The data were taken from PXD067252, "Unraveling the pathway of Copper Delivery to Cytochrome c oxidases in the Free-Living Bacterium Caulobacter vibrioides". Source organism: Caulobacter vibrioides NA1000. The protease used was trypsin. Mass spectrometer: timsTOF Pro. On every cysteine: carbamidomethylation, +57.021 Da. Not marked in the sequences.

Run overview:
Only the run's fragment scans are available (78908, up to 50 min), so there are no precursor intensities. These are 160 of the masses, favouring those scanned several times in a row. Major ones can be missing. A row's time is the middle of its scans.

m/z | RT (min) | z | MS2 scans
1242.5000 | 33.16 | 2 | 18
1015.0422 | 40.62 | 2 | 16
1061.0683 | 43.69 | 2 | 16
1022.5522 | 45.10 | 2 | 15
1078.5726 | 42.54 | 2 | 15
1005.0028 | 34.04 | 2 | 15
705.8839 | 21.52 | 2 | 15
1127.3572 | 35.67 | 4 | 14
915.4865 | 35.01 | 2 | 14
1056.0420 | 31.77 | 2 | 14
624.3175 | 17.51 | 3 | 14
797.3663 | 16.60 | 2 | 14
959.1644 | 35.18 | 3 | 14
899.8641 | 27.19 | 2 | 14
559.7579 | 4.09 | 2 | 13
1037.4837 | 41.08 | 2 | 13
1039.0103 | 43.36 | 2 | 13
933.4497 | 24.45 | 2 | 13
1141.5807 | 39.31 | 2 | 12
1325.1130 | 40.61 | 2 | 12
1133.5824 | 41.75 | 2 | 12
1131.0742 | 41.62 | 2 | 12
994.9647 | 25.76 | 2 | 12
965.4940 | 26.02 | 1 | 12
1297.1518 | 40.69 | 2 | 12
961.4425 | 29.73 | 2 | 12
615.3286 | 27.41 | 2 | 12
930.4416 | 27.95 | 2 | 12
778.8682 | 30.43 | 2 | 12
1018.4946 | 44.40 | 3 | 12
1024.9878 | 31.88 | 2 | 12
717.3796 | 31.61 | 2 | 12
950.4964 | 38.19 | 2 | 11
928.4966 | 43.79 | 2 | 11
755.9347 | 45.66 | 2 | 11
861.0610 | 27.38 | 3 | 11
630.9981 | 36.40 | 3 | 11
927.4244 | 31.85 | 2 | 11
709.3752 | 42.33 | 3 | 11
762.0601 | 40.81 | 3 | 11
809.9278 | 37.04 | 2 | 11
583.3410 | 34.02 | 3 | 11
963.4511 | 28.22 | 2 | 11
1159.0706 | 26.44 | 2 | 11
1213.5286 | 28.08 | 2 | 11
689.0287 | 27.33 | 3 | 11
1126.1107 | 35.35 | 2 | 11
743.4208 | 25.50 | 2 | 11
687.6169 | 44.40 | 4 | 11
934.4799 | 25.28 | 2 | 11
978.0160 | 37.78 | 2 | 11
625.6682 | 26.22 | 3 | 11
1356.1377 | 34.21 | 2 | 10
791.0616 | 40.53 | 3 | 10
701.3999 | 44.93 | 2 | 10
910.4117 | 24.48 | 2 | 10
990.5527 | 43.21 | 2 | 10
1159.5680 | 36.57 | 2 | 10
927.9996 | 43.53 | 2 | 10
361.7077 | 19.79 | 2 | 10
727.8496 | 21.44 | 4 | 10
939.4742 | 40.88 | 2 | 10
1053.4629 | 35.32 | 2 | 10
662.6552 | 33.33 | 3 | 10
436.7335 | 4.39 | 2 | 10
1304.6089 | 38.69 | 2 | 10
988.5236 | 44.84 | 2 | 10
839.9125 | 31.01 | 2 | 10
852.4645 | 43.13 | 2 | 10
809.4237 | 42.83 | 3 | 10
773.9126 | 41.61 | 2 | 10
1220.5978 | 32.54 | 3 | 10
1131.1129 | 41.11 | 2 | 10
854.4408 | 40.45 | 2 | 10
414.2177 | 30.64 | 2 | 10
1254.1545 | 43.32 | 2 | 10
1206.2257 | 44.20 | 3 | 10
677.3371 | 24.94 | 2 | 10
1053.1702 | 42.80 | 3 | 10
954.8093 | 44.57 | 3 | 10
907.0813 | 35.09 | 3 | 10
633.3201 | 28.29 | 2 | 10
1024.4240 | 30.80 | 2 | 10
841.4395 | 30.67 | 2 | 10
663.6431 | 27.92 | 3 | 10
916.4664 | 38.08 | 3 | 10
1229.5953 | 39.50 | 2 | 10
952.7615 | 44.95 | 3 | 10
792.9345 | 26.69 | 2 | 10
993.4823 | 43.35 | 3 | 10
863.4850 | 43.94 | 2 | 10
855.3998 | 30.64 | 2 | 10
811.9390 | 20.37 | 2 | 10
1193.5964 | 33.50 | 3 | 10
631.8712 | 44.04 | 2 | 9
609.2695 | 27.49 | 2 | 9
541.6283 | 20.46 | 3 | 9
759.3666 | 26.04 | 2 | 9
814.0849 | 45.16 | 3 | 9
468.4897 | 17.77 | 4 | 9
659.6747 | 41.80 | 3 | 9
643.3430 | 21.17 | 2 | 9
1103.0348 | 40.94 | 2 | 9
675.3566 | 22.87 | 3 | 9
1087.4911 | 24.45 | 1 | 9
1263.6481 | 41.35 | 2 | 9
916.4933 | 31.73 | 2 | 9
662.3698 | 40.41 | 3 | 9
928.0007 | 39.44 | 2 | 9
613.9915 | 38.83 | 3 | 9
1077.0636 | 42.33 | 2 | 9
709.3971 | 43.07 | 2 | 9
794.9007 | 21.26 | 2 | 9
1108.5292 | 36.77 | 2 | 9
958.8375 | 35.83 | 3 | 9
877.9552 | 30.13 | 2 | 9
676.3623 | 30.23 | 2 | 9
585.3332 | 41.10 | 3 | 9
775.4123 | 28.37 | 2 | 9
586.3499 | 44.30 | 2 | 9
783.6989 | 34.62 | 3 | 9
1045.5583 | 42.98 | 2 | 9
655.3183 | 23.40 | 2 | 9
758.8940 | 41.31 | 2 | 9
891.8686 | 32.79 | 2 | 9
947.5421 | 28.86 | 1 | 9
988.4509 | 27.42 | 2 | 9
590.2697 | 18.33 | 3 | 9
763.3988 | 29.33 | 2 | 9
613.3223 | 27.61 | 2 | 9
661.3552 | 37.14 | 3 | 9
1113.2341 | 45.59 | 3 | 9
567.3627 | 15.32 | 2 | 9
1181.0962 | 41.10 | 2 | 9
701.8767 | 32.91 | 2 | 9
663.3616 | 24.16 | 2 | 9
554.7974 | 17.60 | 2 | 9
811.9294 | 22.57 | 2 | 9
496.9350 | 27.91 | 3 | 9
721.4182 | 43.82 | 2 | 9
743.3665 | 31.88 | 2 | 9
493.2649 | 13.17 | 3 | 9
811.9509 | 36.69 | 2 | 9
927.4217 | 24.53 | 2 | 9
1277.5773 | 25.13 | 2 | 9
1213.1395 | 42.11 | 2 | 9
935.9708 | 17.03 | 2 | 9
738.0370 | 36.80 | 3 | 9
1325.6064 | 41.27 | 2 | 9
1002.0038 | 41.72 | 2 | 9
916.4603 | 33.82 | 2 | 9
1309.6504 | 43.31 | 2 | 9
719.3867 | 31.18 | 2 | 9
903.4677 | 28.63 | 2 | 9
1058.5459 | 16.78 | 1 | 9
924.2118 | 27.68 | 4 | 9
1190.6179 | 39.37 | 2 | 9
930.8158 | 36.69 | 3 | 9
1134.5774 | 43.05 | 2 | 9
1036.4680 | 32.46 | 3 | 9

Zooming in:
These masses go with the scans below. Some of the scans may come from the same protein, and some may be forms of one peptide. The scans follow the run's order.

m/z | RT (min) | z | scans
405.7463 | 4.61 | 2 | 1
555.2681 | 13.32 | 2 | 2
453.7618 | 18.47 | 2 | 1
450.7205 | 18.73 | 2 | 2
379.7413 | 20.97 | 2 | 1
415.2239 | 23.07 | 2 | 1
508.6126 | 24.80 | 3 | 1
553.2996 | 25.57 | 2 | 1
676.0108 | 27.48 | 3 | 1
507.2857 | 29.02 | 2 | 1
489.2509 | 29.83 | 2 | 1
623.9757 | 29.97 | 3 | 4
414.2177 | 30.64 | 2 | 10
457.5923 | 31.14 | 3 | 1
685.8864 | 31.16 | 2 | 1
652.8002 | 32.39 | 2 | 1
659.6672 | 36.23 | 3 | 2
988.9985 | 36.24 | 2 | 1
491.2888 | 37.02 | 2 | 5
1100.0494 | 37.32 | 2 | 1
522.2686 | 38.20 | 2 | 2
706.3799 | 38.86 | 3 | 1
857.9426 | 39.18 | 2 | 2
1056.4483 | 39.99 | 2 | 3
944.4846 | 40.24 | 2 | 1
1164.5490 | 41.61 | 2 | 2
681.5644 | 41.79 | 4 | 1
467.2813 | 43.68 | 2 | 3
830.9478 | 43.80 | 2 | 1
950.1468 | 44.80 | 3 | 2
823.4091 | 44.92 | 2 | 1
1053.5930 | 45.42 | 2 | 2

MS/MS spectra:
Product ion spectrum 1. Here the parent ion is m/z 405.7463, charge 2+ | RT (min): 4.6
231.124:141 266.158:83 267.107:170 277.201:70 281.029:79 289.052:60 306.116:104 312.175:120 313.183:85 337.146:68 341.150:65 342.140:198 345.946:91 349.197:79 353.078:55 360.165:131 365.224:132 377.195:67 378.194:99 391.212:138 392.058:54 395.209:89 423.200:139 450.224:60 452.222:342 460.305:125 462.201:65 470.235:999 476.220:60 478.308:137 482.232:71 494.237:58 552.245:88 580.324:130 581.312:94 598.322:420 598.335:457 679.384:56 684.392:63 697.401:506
Annotated peaks: y4 470.235; y5 +K 598.335; y6 +V 697.401; y6²⁺ 349.197; b4 478.308; y4-H2O 452.222; y5-H2O 580.324; y5-NH3 581.312; y6-H2O 679.384; b4-H2O 460.305; HE internal 267.107
ID: LVKHEGK (0.98)
Protein: DNA topoisomerase 1 (topA, A0A0H3CA12)

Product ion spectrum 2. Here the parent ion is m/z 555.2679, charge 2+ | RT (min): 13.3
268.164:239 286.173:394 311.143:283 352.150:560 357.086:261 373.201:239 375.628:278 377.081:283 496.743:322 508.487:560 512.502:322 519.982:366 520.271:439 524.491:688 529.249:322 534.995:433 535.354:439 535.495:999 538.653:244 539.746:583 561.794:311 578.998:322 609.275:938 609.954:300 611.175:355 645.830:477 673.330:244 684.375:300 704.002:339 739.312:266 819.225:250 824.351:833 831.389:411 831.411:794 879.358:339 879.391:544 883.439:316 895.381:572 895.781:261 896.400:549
Annotated peaks: y5 609.275; y7 +SQ 824.351; y8 +A 895.381; b3 +TIA 286.173; b4 +S 373.201; y8-CH4SO 831.389; b3-H2O 268.164
ID: TIASQM(ox)ESAR (0.90)
Protein: DNA topoisomerase 1 (topA, A0A0H3CA12)

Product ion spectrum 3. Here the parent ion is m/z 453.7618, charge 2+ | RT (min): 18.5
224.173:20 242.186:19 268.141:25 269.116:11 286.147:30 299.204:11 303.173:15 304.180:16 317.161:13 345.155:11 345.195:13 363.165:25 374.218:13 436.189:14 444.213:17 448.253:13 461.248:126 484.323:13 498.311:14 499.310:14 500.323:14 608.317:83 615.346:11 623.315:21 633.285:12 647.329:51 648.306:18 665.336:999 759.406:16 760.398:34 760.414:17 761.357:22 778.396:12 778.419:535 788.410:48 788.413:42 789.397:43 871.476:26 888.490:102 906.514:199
Annotated peaks: y2 +QR 303.173; y3 +A 374.218; y4 +S 461.248; y5 +F 608.317; y6 +G 665.336; y7 +L 778.419; b2 +KL 242.186; b3 +G 299.204; y2-NH3 286.147; y4-NH3 444.213; y6-H2O 647.329; y6-NH3 648.306; y7-H2O 760.414; b2-H2O 224.173; precursor 906.514; GFSA internal 363.165
ID: KLGFSAQR (0.99)
Protein: DNA topoisomerase 1 (topA, A0A0H3CA12)

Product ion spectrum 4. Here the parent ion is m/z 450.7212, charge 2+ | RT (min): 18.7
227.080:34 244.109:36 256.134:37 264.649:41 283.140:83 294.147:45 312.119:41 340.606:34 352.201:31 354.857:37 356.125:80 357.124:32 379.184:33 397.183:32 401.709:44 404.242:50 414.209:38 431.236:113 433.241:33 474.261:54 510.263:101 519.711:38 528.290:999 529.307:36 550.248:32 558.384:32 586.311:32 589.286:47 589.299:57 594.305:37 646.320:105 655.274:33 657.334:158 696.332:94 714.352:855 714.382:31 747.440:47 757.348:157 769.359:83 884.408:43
Annotated peaks: y4 431.236; y5 +P 528.290; y5²⁺ 264.649; y6 +E 657.334; y7 +G 714.352; b2 +WG 244.109; y4-NH3 414.209; y5-NH3²⁺ 256.134; PNA internal 283.140
ID: WGEPNAAR (0.99)
Protein: Competence/damage-inducible protein CinA (CCNA_02756, A0A0H3CBF9)

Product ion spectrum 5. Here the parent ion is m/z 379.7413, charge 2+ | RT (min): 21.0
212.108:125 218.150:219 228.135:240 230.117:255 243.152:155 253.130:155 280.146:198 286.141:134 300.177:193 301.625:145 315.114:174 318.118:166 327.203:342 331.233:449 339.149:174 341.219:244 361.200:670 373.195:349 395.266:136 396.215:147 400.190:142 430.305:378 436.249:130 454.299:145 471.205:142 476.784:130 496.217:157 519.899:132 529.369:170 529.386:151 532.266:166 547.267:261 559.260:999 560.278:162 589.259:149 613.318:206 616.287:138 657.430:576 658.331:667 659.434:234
Annotated peaks: y2 +AK 218.150; y3 +L 331.233; y4 +V 430.305; y5 +V 529.369; y7 +GA 657.430; b3 +TGA 230.117; GAV internal 228.135; GAVV internal 327.203
ID: TGAVVLAK (0.99)
Protein: Competence/damage-inducible protein CinA (CCNA_02756, A0A0H3CBF9)

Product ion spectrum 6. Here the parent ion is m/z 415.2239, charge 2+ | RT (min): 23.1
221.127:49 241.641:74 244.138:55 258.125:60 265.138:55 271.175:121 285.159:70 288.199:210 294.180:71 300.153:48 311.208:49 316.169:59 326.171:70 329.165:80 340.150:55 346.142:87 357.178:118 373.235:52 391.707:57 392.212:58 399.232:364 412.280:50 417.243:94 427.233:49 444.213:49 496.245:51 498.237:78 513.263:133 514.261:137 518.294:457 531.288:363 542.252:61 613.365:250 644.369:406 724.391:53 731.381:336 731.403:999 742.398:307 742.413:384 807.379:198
Annotated peaks: none
ID: no peptide assigned

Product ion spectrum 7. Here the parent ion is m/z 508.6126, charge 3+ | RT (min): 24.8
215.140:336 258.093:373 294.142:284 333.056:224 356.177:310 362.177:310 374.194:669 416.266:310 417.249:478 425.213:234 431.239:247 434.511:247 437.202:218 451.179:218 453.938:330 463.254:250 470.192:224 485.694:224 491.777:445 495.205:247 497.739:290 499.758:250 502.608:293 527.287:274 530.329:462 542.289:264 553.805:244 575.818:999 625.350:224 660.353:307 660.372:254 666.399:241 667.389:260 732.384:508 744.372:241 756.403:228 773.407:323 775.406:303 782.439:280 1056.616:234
Annotated peaks: y3 +IQ(deam)R 417.249; y4 +I 530.329; y5 +H 667.389; y8²⁺ +TVD 491.777; y9²⁺ +A 527.287; y10²⁺ +P 575.818; y11²⁺ +V 625.350; b3 +HHV 374.194; b5 +PA 542.289; b9²⁺ 497.739; b3-H2O 356.177; precursor-H2O³⁺ 502.608
ID: HHVPATVDHIIQ(deam)R (0.85)
Protein: Probable glycine dehydrogenase (decarboxylating) subunit 1 (gcvPA, B8H4V4)

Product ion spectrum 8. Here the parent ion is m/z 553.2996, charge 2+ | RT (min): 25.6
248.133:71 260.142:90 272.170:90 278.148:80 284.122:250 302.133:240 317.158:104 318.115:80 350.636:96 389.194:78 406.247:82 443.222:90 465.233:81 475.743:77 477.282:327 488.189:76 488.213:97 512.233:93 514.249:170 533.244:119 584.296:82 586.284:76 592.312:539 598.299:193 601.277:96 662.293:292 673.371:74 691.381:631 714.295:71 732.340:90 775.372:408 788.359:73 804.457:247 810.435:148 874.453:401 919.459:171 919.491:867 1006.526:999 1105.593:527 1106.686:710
Annotated peaks: y3 +MKK 406.247; y4 +A 477.282; y5 +D 592.312; y6 +V 691.381; y7 +I 804.457; y8 +D 919.491; y9 +S 1006.526; b3 +VSD 302.133; y6-H2O 673.371; b3-H2O 284.122; precursor 1105.593; MK internal 260.142
ID: VSDIVDAMKK (0.99)
Protein: DNA topoisomerase 1 (topA, A0A0H3CA12)

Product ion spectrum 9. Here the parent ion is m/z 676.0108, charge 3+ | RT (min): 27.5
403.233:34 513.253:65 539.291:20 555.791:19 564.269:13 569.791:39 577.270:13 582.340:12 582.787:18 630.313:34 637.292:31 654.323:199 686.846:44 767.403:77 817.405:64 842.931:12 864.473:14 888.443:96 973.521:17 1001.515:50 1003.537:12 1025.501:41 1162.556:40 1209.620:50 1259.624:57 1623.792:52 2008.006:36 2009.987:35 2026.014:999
Annotated peaks: y3 +VER 403.233; y7 817.405; y8 +A 888.443; y9 +H 1025.501; y9²⁺ 513.253; y10 +H 1162.556; y11 +P 1259.624; y11²⁺ 630.313; y12²⁺ +L 686.846; b5 539.291; b6 +D 654.323; b7 +L 767.403; b8 +P 864.473; b9 +H 1001.515; b10²⁺ +H 569.791; b11 +A 1209.620; b15 1623.792; b6-NH3 637.292; a9 973.521; precursor 2026.014
ID: RDAPVDLPHHAGELDVER (0.90)
Protein: Probable glycine dehydrogenase (decarboxylating) subunit 1 (gcvPA, B8H4V4)

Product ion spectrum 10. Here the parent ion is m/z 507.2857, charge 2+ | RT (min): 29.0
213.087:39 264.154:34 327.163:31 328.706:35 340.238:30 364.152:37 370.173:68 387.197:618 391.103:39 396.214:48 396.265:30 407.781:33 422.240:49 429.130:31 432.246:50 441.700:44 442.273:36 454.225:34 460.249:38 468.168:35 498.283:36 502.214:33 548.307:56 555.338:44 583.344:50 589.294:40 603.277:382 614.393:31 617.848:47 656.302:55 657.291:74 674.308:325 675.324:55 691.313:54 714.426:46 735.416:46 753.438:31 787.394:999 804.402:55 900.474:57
Annotated peaks: y3 +PDR 387.197; y5 +TD 603.277; y6 +A 674.308; y7 +L 787.394; y8 +I 900.474; y3-NH3 370.173; y6-H2O 656.302; precursor-H2O²⁺ 498.283; DP internal 213.087
ID: LILATDPDR (0.99)
Protein: DNA topoisomerase 1 (topA, A0A0H3CA12)

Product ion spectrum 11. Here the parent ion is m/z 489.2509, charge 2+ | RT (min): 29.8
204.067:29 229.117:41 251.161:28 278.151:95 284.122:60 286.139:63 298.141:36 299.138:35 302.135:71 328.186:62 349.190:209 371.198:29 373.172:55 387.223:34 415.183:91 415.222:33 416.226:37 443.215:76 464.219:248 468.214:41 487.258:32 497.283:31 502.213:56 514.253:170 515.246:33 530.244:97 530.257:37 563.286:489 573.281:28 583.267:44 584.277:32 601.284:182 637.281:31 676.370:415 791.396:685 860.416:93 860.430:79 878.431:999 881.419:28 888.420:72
Compared with scan 8, this peptide measures about 128.10 Da lighter. The peaks in common include scan 8's b3. Moved by the same mass: that scan's y3 to 278.151 (y2 here), y4 to 349.190 (y3 here), y5 to 464.219 (y4 here), y6 to 563.286 (y5 here), y7 to 676.370 (y6 here).
Annotated peaks: y2 +MK 278.151; y3 +A 349.190; y4 +D 464.219; y5 +V 563.286; y6 +I 676.370; y7 +D 791.396; y8 +S 878.431; b3 +VSD 302.135; b4 +I 415.222; y8-H2O 860.416; b3-H2O 284.122; a4 387.223; DI internal 229.117; VDA internal 286.139; DIV internal 328.186; DIVD internal 443.215
ID: VSDIVDAMK (0.99)
Protein: DNA topoisomerase 1 (topA, A0A0H3CA12)

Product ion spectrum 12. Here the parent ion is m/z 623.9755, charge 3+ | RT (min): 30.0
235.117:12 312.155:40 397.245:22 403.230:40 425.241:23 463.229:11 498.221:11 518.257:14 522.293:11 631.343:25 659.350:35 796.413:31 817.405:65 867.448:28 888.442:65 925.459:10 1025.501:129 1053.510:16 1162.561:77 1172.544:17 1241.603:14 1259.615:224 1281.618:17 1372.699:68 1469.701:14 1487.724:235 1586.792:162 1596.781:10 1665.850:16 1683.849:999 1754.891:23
Against scan 9, this peptide measures about 156.11 Da lighter. Shared peaks include scan 9's y3, y7, y8, y9, y10 and y11. Moved by the same mass: that scan's b6 to 498.221 (b5 here), b11 to 1053.510 (b10 here).
Annotated peaks: y3 +VER 403.230; y4 +D 518.257; y5 +L 631.343; y7 +GE 817.405; y8 +A 888.442; y9 +H 1025.501; y10 +H 1162.561; y11 +P 1259.615; y12 +L 1372.699; y13 +D 1487.724; y14 +V 1586.792; y15 +P 1683.849; y16 +A 1754.891; b5 498.221; b10 1053.510; y11-H2O 1241.603; y13-H2O 1469.701; y15-H2O 1665.850; PH internal 235.117; PVD internal 312.155; PVDL internal 425.241; DLPH internal 463.229; PVDLP internal 522.293; PVDLPH internal 659.350
ID: DAPVDLPHHAGELDVER (0.99)
Protein: Probable glycine dehydrogenase (decarboxylating) subunit 1 (gcvPA, B8H4V4)

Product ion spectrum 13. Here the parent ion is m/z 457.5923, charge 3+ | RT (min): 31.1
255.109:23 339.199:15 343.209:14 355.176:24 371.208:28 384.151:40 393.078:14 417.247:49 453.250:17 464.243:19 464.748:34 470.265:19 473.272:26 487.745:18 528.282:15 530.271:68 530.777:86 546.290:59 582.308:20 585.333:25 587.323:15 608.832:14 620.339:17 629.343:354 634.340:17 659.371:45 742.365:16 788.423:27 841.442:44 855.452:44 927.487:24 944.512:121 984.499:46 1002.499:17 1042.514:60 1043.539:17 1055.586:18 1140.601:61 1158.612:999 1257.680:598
Annotated peaks: y3 +IER 417.247; y4 +E 546.290; y5 +L 659.371; y6 +E 788.423; y7 +R 944.512; y8²⁺ +D 530.271; y9 +V 1158.612; y10 +V 1257.680; y10²⁺ 629.343; y4-H2O 528.282; y7-NH3 927.487; y7-NH3²⁺ 464.243; y8-NH3 1042.514; y9-H2O 1140.601; y10-H2O²⁺ 620.339; y8²⁺ 13C 530.777
ID: LVVDRELEIER (0.99)
Protein: DNA topoisomerase 1 (topA, A0A0H3CA12)

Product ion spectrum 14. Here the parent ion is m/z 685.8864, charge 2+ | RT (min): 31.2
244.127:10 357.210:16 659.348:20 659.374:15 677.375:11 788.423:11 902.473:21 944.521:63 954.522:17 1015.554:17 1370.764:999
The same neutral mass as scan 13, at another charge and at about the same time. The peaks in common include that scan's y5, y6 and y7.
Annotated peaks: y5 659.374; y6 +E 788.423; y7 +R 944.521; b8 954.522; precursor-NH3²⁺ 677.375; precursor 1370.764
ID: LVVDRELEIER (0.90)
Protein: DNA topoisomerase 1 (topA, A0A0H3CA12)
Probably co-isolated: SGVILTAAGQEAVR/2 at m/z 686.38, with b3 244.127; y6 659.348; y9 902.473; y10 1015.554

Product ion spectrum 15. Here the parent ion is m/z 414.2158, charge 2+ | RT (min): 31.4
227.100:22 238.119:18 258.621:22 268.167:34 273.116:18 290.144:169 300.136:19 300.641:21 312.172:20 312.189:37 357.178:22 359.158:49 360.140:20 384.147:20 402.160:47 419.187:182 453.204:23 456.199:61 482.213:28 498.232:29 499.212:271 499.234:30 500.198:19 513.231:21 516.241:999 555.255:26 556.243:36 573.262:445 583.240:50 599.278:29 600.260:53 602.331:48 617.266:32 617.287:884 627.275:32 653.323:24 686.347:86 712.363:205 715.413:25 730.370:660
Annotated peaks: y2 +DR 290.144; y3 +E 419.187; y4 +P 516.241; y4²⁺ 258.621; y5 +T 617.287; y6 +L 730.370; b3 +PLT 312.189; b6 +PED 653.323; y2-NH3 273.116; y3-NH3 402.160; y4-H2O 498.232; y4-NH3 499.212; y5-H2O 599.278; y5-NH3 600.260; y6-H2O 712.363; y6-NH3²⁺ 357.178; PE internal 227.100
ID: PLTPEDR (0.99)
Protein: Probable glycine dehydrogenase (decarboxylating) subunit 1 (gcvPA, B8H4V4)

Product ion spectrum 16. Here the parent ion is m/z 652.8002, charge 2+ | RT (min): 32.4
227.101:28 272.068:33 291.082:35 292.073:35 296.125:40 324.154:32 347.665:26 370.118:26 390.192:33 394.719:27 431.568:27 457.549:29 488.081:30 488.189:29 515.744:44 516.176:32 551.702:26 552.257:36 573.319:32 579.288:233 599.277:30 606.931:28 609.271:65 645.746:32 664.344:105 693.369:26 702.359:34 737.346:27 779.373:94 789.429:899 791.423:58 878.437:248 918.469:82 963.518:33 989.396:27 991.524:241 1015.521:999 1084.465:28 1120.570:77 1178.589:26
Annotated peaks: y5 579.288; y7 +PL 789.429; y8 +E 918.469; y9 +P 1015.521; b4 516.176; b2-H2O 272.068; PE internal 227.101; PEP internal 324.154
ID: ECPEPLAGEFR (0.90)
Protein: TadB-related pilus assembly protein CpaG (cpaG, A0A0H3CC65)

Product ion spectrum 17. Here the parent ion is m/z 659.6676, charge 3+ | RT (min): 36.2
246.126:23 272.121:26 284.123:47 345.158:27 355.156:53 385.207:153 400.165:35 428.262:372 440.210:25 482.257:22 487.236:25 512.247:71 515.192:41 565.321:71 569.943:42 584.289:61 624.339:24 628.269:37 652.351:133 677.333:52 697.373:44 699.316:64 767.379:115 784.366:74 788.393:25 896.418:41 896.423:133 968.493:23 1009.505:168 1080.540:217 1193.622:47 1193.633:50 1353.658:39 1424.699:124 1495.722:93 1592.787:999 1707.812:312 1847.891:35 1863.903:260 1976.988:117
Annotated peaks: y4 428.262; y5 +H 565.321; y6 +S 652.351; y7 +D 767.379; y8 +E 896.423; y9 +L 1009.505; y10 +A 1080.540; y11 +L 1193.633; y12 +C 1353.658; y12²⁺ 677.333; y13 +A 1424.699; y14 +A 1495.722; y15 +P 1592.787; y16 +D 1707.812; y16³⁺ 569.943; y18 +GV 1863.903; b4 385.207; b5 +P 482.257; b7 +AA 624.339; b8 +C 784.366; b10 +LA 968.493; precursor 1976.988; DPA internal 284.123; ACL internal 345.158; PAAC internal 400.165; PAACLA internal 584.289
ID: IGVDPAACLALEDSHPGVR (0.99)
Protein: Phosphatase/phosphohexomutase family protein (CCNA_02181, A0A0H3C8E9)

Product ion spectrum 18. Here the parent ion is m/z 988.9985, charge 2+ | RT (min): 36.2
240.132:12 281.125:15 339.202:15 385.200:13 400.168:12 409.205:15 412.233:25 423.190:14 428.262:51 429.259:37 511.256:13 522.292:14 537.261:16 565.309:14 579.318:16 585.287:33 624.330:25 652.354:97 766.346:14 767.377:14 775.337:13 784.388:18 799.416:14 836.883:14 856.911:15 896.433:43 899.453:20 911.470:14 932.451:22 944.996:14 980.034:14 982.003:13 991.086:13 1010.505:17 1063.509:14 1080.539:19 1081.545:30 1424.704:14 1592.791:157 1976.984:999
The same neutral mass as scan 17, in a different charge state and at about the same time. Shared peaks include that scan's b7, y4, y6, y7, y8, y10, y13 and y15.
Annotated peaks: y4 428.262; y6 +SH 652.354; y7 +D 767.377; y8 +E 896.433; y10 +AL 1080.539; y13 +ACL 1424.704; y15 +PA 1592.791; y18²⁺ +GVD 932.451; b7 624.330; y10-NH3 1063.509; b8-H2O 766.346; precursor 1976.984; PAAC internal 400.168
ID: IGVDPAACLALEDSHPGVR (0.99)
Protein: Phosphatase/phosphohexomutase family protein (CCNA_02181, A0A0H3C8E9)

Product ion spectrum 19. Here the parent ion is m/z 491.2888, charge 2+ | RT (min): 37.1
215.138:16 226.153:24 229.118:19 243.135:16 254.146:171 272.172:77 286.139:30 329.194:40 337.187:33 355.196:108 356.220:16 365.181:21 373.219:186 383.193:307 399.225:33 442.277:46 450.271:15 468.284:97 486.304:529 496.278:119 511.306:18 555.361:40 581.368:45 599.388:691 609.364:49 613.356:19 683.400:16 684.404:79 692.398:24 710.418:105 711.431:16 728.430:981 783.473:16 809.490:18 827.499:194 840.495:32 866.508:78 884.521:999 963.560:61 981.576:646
Annotated peaks: y2 +PR 272.172; y3 +T 373.219; y4 +L 486.304; y5 +I 599.388; y6 +E 728.430; y7 +V 827.499; y8 +G 884.521; b4 383.193; b5 +I 496.278; b6 +L 609.364; y7-H2O 809.490; y8-H2O 866.508; b4-H2O 365.181; b7-H2O 692.398; a3 226.153; a4 355.196; a5 468.284; a6 581.368; precursor 981.576; LT internal 215.138; VE internal 229.118; EI internal 243.135; GVE internal 286.139; EIL internal 356.220; GVEI internal 399.225
ID: PGVEILTPR (0.99)
Protein: Probable glycine dehydrogenase (decarboxylating) subunit 1 (gcvPA, B8H4V4)

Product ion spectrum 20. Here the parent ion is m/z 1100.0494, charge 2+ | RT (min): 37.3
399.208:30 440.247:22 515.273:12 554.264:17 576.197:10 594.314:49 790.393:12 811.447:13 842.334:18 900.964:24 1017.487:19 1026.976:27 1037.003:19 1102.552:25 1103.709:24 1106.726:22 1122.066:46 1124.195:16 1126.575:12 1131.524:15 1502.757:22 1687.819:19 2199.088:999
Annotated peaks: b4 515.273; b11 1126.575; b16 1687.819; b17²⁺ +L 900.964; b19²⁺ +HD 1026.976; b5-H2O 594.314; precursor 2199.088
ID: MNLRPVGSEAAFDLADLHDK (0.90)
Protein: Ribosomal-protein-S18-alanine acetyltransferase (CCNA_00056, A0A0H3C3N4)

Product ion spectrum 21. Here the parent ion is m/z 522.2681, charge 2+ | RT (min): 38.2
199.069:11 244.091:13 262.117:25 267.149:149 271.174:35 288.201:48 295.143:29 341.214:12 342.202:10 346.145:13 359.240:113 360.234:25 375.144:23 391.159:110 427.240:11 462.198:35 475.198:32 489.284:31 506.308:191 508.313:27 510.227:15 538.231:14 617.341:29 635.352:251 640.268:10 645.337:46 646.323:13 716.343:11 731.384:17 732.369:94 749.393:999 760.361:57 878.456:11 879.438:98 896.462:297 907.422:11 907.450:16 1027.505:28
Annotated peaks: y2 +IR 288.201; y3 +A 359.240; y4 +F 506.308; y5 +E 635.352; y6 +N 749.393; y7 +F 896.462; b2 +FF 295.143; b4 +NE 538.231; y2-NH3 271.174; y4-NH3 489.284; y5-H2O 617.341; y6-H2O 731.384; y6-NH3 732.369; y7-H2O 878.456; y7-NH3 879.438; a2 267.149; NE internal 244.091; FN internal 262.117; FNE internal 391.159; NEFA internal 462.198
ID: FFNEFAIR (0.99)
Protein: Probable glycine dehydrogenase (decarboxylating) subunit 1 (gcvPA, B8H4V4)

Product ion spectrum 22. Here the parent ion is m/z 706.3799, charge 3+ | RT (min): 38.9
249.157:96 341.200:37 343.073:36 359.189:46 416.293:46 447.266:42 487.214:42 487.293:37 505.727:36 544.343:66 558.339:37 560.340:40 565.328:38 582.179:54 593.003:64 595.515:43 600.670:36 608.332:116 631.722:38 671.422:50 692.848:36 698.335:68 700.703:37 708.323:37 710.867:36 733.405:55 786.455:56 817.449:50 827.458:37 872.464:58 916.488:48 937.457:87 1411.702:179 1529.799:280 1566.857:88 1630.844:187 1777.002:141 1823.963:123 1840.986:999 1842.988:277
Annotated peaks: y4 416.293; y6 +GA 544.343; y14 1529.799; y16²⁺ +LT 872.464; y17 +P 1840.986; b4 487.293; b14 1630.844; y9-NH3 916.488; y15-CH4SO 1566.857; y17-NH3 1823.963; a2 249.157; precursor-NH3³⁺ 700.703
ID: YLPLTPEDRVEM(ox)LGAIGVK (0.90)
Protein: Probable glycine dehydrogenase (decarboxylating) subunit 1 (gcvPA, B8H4V4)

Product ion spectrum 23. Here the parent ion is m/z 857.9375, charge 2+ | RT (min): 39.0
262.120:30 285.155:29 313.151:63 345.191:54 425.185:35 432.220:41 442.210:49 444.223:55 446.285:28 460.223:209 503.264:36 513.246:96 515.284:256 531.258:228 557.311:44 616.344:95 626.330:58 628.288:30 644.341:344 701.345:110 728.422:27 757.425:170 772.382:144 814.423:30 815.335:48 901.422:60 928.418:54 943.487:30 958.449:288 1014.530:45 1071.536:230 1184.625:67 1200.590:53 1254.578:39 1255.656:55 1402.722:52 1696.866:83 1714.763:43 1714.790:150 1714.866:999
Annotated peaks: y5 515.284; y7 +GE 701.345; y8 +A 772.382; y9 +E 901.422; y10 +G 958.449; y12 +IL 1184.625; y13 +A 1255.656; y14 +F 1402.722; y17²⁺ +PGA 814.423; b4 313.151; b5 +F 460.223; b6 +A 531.258; b7 +I 644.341; b8 +L 757.425; b10 +GE 943.487; b11 +A 1014.530; b12 +G 1071.536; b13 +E 1200.590; b5-H2O 442.210; b6-H2O 513.246; b7-H2O 626.330; a4 285.155; a6 503.264; a7 616.344; precursor 1714.866; PGAFA internal 444.223; PGAFAI internal 557.311
ID: SPGAFAILGEAGEPAEAK (0.99)
Protein: Ribosomal-protein-S18-alanine acetyltransferase (CCNA_00056, A0A0H3C3N4)

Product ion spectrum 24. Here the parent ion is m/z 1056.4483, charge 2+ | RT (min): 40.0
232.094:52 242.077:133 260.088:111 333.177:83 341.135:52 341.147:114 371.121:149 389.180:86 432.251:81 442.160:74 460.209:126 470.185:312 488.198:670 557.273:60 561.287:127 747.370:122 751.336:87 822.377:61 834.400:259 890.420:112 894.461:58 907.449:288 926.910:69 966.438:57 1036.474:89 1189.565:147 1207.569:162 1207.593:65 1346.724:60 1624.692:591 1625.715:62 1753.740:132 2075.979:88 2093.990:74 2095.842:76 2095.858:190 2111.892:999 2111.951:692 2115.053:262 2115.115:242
Annotated peaks: y3 +DAK 333.177; y4 +V 432.251; y5 +E 561.287; y6 +W 747.370; y7 +S 834.400; y9 +AM 1036.474; y14 1624.692; y15 +E 1753.740; y16²⁺ +V 926.910; b3 +DGS 260.088; b5 +VE 488.198; b3-H2O 242.077; b4-H2O 341.147; b5-H2O 470.185; a3 232.094; precursor 2111.892; PDND internal 442.160
ID: DGSVEPDNDFAMSWEVDAK (0.99)
Protein: DNA topoisomerase 1 (topA, A0A0H3CA12)

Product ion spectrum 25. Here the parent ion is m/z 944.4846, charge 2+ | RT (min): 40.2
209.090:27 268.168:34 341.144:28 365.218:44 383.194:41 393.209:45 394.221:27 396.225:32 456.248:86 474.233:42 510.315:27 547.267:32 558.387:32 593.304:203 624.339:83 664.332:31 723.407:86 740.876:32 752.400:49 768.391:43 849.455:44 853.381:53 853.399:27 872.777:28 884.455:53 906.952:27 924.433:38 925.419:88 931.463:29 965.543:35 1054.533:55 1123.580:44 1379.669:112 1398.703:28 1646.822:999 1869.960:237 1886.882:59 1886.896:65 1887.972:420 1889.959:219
Annotated peaks: none
ID: unassigned

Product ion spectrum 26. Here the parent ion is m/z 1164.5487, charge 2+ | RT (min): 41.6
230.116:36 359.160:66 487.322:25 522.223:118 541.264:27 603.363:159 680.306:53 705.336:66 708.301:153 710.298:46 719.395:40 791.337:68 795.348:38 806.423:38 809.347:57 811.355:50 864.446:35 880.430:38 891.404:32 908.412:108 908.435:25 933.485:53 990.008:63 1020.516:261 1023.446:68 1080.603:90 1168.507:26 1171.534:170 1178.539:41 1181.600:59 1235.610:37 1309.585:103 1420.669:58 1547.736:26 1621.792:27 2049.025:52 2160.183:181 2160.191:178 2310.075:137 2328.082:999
Annotated peaks: y5 603.363; y9 933.485; y10 +S 1020.516; y14 1420.669; b2 +TQ 230.116; b3 +E 359.160; b4 +Y 522.223; b5 +W 708.301; b6 +T 809.347; b7 +V 908.412; b8 +D 1023.446; b6-H2O 791.337; b7-NH3 891.404; a5 680.306; precursor 2328.082
ID: TQEYWTVDADVSAGSDPFLAR (0.99)
Protein: DNA topoisomerase 1 (topA, A0A0H3CA12)

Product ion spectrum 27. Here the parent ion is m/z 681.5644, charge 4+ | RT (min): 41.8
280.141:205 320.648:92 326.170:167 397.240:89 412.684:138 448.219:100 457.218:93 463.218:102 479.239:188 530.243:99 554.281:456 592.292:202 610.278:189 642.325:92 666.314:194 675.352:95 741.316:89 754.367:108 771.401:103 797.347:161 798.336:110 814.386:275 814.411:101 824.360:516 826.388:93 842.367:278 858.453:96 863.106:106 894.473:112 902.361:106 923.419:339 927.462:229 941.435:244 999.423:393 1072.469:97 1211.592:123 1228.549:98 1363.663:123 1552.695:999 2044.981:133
Annotated peaks: y4 530.243; y7 +NEE 902.361; y8 +P 999.423; y13 1552.695; y14²⁺ +V 826.388; b3 +AAH 280.141; b6 +AAG 479.239; b7 +M 610.278; b8 +M 741.316; b9 +T 842.367; b10 +V 941.435; b11 +M 1072.469; b9-H2O 824.360; b9-H2O²⁺ 412.684; b10-H2O 923.419; PDI internal 326.170; PDILD internal 554.281
ID: AAHAAGMMTVMVPDILDPNEEMHDK (0.90)
Protein: Phosphatase/phosphohexomutase family protein (CCNA_02181, A0A0H3C8E9)

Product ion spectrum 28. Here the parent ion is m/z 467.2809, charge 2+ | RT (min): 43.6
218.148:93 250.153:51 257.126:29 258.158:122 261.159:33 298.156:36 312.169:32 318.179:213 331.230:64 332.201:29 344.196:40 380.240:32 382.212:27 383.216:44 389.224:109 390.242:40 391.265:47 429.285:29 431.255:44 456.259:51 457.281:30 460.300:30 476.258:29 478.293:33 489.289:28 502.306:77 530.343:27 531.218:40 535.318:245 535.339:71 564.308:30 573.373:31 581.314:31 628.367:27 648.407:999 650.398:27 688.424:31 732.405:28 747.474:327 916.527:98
Annotated peaks: y2 +AK 218.148; y3 +L 331.230; y4 +F 478.293; y5 +G 535.318; y6 +L 648.407; y7 +V 747.474; b4 456.259; a2 258.158; FL internal 261.159; LGF internal 318.179
ID: WVLGFLAK (0.99)
Protein: TadB-related pilus assembly protein CpaG (cpaG, A0A0H3CC65)

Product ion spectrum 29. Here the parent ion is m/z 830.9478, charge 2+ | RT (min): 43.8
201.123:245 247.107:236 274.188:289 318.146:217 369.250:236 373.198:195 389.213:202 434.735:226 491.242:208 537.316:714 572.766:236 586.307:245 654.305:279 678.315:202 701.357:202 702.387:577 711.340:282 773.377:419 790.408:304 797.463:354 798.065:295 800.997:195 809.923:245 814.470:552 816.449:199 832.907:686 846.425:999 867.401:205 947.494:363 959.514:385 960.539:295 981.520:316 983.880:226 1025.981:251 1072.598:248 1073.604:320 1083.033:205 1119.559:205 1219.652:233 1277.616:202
Annotated peaks: y8 846.425; y9 +I 959.514; y10 +I 1072.598; y11 +M(ox) 1219.652; b2 +VT 201.123; b7 702.387; b8-H2O 797.463; AVM(ox) internal 318.146; y10 13C 1073.604
ID: VTAAVM(ox)IIGDEILSGR (0.90)
Protein: Competence/damage-inducible protein CinA (CCNA_02756, A0A0H3CBF9)

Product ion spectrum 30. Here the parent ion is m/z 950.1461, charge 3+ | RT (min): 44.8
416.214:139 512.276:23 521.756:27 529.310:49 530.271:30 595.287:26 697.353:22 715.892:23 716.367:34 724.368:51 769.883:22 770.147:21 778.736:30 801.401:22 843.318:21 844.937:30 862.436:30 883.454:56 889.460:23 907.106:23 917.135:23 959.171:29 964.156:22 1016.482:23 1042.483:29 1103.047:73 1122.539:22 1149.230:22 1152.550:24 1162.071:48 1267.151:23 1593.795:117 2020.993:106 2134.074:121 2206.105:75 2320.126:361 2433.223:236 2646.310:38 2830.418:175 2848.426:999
Annotated peaks: y5 530.271; y10 1042.483; y10²⁺ 521.756; y11²⁺ +F 595.287; y15 1593.795; y17²⁺ +AL 889.460; y19 +NE 2020.993; y20 +L 2134.074; y21²⁺ +A 1103.047; y22 +D 2320.126; y23 +L 2433.223; y25 +NV 2646.310; b4 416.214; y16-H2O²⁺ 844.937; b5-NH3 512.276; b7-H2O 697.353; precursor 2848.426
ID: TTNVLDALNEALGPHIFPDKGDGSNPR (0.90)
Protein: DNA topoisomerase 1 (topA, A0A0H3CA12)

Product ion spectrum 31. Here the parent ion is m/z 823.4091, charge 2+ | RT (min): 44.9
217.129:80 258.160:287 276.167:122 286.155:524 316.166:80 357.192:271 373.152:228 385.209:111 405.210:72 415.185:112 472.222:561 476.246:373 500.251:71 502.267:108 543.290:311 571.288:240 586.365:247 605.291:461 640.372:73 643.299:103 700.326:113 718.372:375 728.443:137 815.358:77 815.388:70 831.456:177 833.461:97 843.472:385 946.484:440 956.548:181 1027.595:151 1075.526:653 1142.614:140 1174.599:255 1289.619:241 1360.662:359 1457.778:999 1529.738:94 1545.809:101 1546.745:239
Annotated peaks: y2 +TR 276.167; y3 +E 405.210; y4 +A 476.246; y5 +E 605.291; y6 +L 718.372; y7 +L 831.456; y8 +D 946.484; y9 +E 1075.526; y10 +V 1174.599; y11 +D 1289.619; y12 +A 1360.662; y13 +W 1546.745; b2 +VW 286.155; b3 +A 357.192; b4 +D 472.222; b5 +V 571.288; b6 +E 700.326; b7 +D 815.358; a2 258.160; a5 543.290; WAD internal 373.152; ADVE internal 415.185
ID: VWADVEDLLEAETR (0.99)
Protein: Phosphatase/phosphohexomutase family protein (CCNA_02181, A0A0H3C8E9)
Probably co-isolated: VSPFADAIDAAGLLQR/2 at m/z 822.44, with b5 502.267; y5 586.365; y7 728.443; y8 843.472; y9 956.548; y10 1027.595; y11 1142.614; y14 1457.778

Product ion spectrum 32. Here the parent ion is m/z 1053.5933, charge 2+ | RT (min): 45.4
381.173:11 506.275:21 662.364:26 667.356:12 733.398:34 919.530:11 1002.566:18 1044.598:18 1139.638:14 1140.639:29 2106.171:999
Annotated peaks: y4 506.275; y6 +GV 662.364; y7 +A 733.398; y10 +GVI 1002.566; y11 +H 1139.638; precursor-H2O²⁺ 1044.598; precursor 2106.171
ID: AAEVVEILAAHGVIAGVPFSR (0.90)
Protein: Probable glycine dehydrogenase (decarboxylating) subunit 1 (gcvPA, B8H4V4)

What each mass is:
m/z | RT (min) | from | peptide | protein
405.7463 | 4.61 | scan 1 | LVKHEGK | topA
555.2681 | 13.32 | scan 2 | TIASQM(ox)ESAR | topA
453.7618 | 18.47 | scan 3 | KLGFSAQR | topA
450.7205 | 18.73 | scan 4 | WGEPNAAR | Competence/damage-inducible protein CinA (A0A0H3CBF9)
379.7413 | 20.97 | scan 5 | TGAVVLAK | Competence/damage-inducible protein CinA (A0A0H3CBF9)
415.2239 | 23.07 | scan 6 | unknown | -
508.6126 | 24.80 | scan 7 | HHVPATVDHIIQ(deam)R | gcvPA
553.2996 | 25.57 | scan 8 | VSDIVDAMKK | topA
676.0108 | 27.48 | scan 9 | RDAPVDLPHHAGELDVER | gcvPA
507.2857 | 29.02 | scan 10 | LILATDPDR | topA
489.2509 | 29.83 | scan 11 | VSDIVDAMK | topA
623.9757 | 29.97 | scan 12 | DAPVDLPHHAGELDVER | gcvPA
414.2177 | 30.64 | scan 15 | PLTPEDR | gcvPA
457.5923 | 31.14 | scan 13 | LVVDRELEIER | topA
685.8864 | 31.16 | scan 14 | LVVDRELEIER | topA
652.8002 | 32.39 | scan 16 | ECPEPLAGEFR | cpaG
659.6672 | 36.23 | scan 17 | IGVDPAACLALEDSHPGVR | Phosphatase/phosphohexomutase family protein (A0A0H3C8E9)
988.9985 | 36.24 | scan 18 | IGVDPAACLALEDSHPGVR | Phosphatase/phosphohexomutase family protein (A0A0H3C8E9)
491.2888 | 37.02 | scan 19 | PGVEILTPR | gcvPA
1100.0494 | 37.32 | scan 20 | MNLRPVGSEAAFDLADLHDK | Ribosomal-protein-S18-alanine acetyltransferase (A0A0H3C3N4)
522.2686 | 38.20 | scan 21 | FFNEFAIR | gcvPA
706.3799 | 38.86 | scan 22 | YLPLTPEDRVEM(ox)LGAIGVK | gcvPA
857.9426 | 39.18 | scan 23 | SPGAFAILGEAGEPAEAK | Ribosomal-protein-S18-alanine acetyltransferase (A0A0H3C3N4)
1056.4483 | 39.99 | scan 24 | DGSVEPDNDFAMSWEVDAK | topA
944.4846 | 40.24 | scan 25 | unknown | -
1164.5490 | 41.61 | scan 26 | TQEYWTVDADVSAGSDPFLAR | topA
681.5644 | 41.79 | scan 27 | AAHAAGMMTVMVPDILDPNEEMHDK | Phosphatase/phosphohexomutase family protein (A0A0H3C8E9)
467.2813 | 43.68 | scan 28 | WVLGFLAK | cpaG
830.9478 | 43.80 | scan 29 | VTAAVM(ox)IIGDEILSGR | Competence/damage-inducible protein CinA (A0A0H3CBF9)
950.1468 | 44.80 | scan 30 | TTNVLDALNEALGPHIFPDKGDGSNPR | topA
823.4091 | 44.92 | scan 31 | VWADVEDLLEAETR | Phosphatase/phosphohexomutase family protein (A0A0H3C8E9)
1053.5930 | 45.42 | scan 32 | AAEVVEILAAHGVIAGVPFSR | gcvPA

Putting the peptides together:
- Scans 1, 2, 3, 8, 10, 11, 13, 14, 24, 26 and 30: 10 peptides of DNA topoisomerase 1 (topA, A0A0H3CA12). These scans cover residues 39-57, 62-71, 75-83, 176-186, 189-216, 271-278, 381-390 and 571-597 of its 899 residues.
- Scans 4, 5 and 29: 3 peptides of Competence/damage-inducible protein CinA (CCNA_02756, A0A0H3CBF9). These scans cover residues 5-20, 107-114 and 165-172 of its 252 residues.
- Scans 7, 9, 12, 15, 19, 21, 22 and 32: 8 peptides of Probable glycine dehydrogenase (decarboxylating) subunit 1 (gcvPA, B8H4V4). These scans cover residues 3-21, 36-53, 79-91, 370-386 and 391-411 of its 448 residues.
- Scans 16 and 28: 2 peptides of TadB-related pilus assembly protein CpaG (cpaG, A0A0H3CC65). These scans cover residues 137-144 and 181-191 of its 325 residues.
- Scans 17, 18, 27 and 31: 3 peptides of Phosphatase/phosphohexomutase family protein (CCNA_02181, A0A0H3C8E9). These scans cover residues 77-90 and 159-202 of its 221 residues.
- Scans 20 and 23: 2 peptides of Ribosomal-protein-S18-alanine acetyltransferase (CCNA_00056, A0A0H3C3N4). These scans cover residues 1-20 and 37-54 of its 150 residues.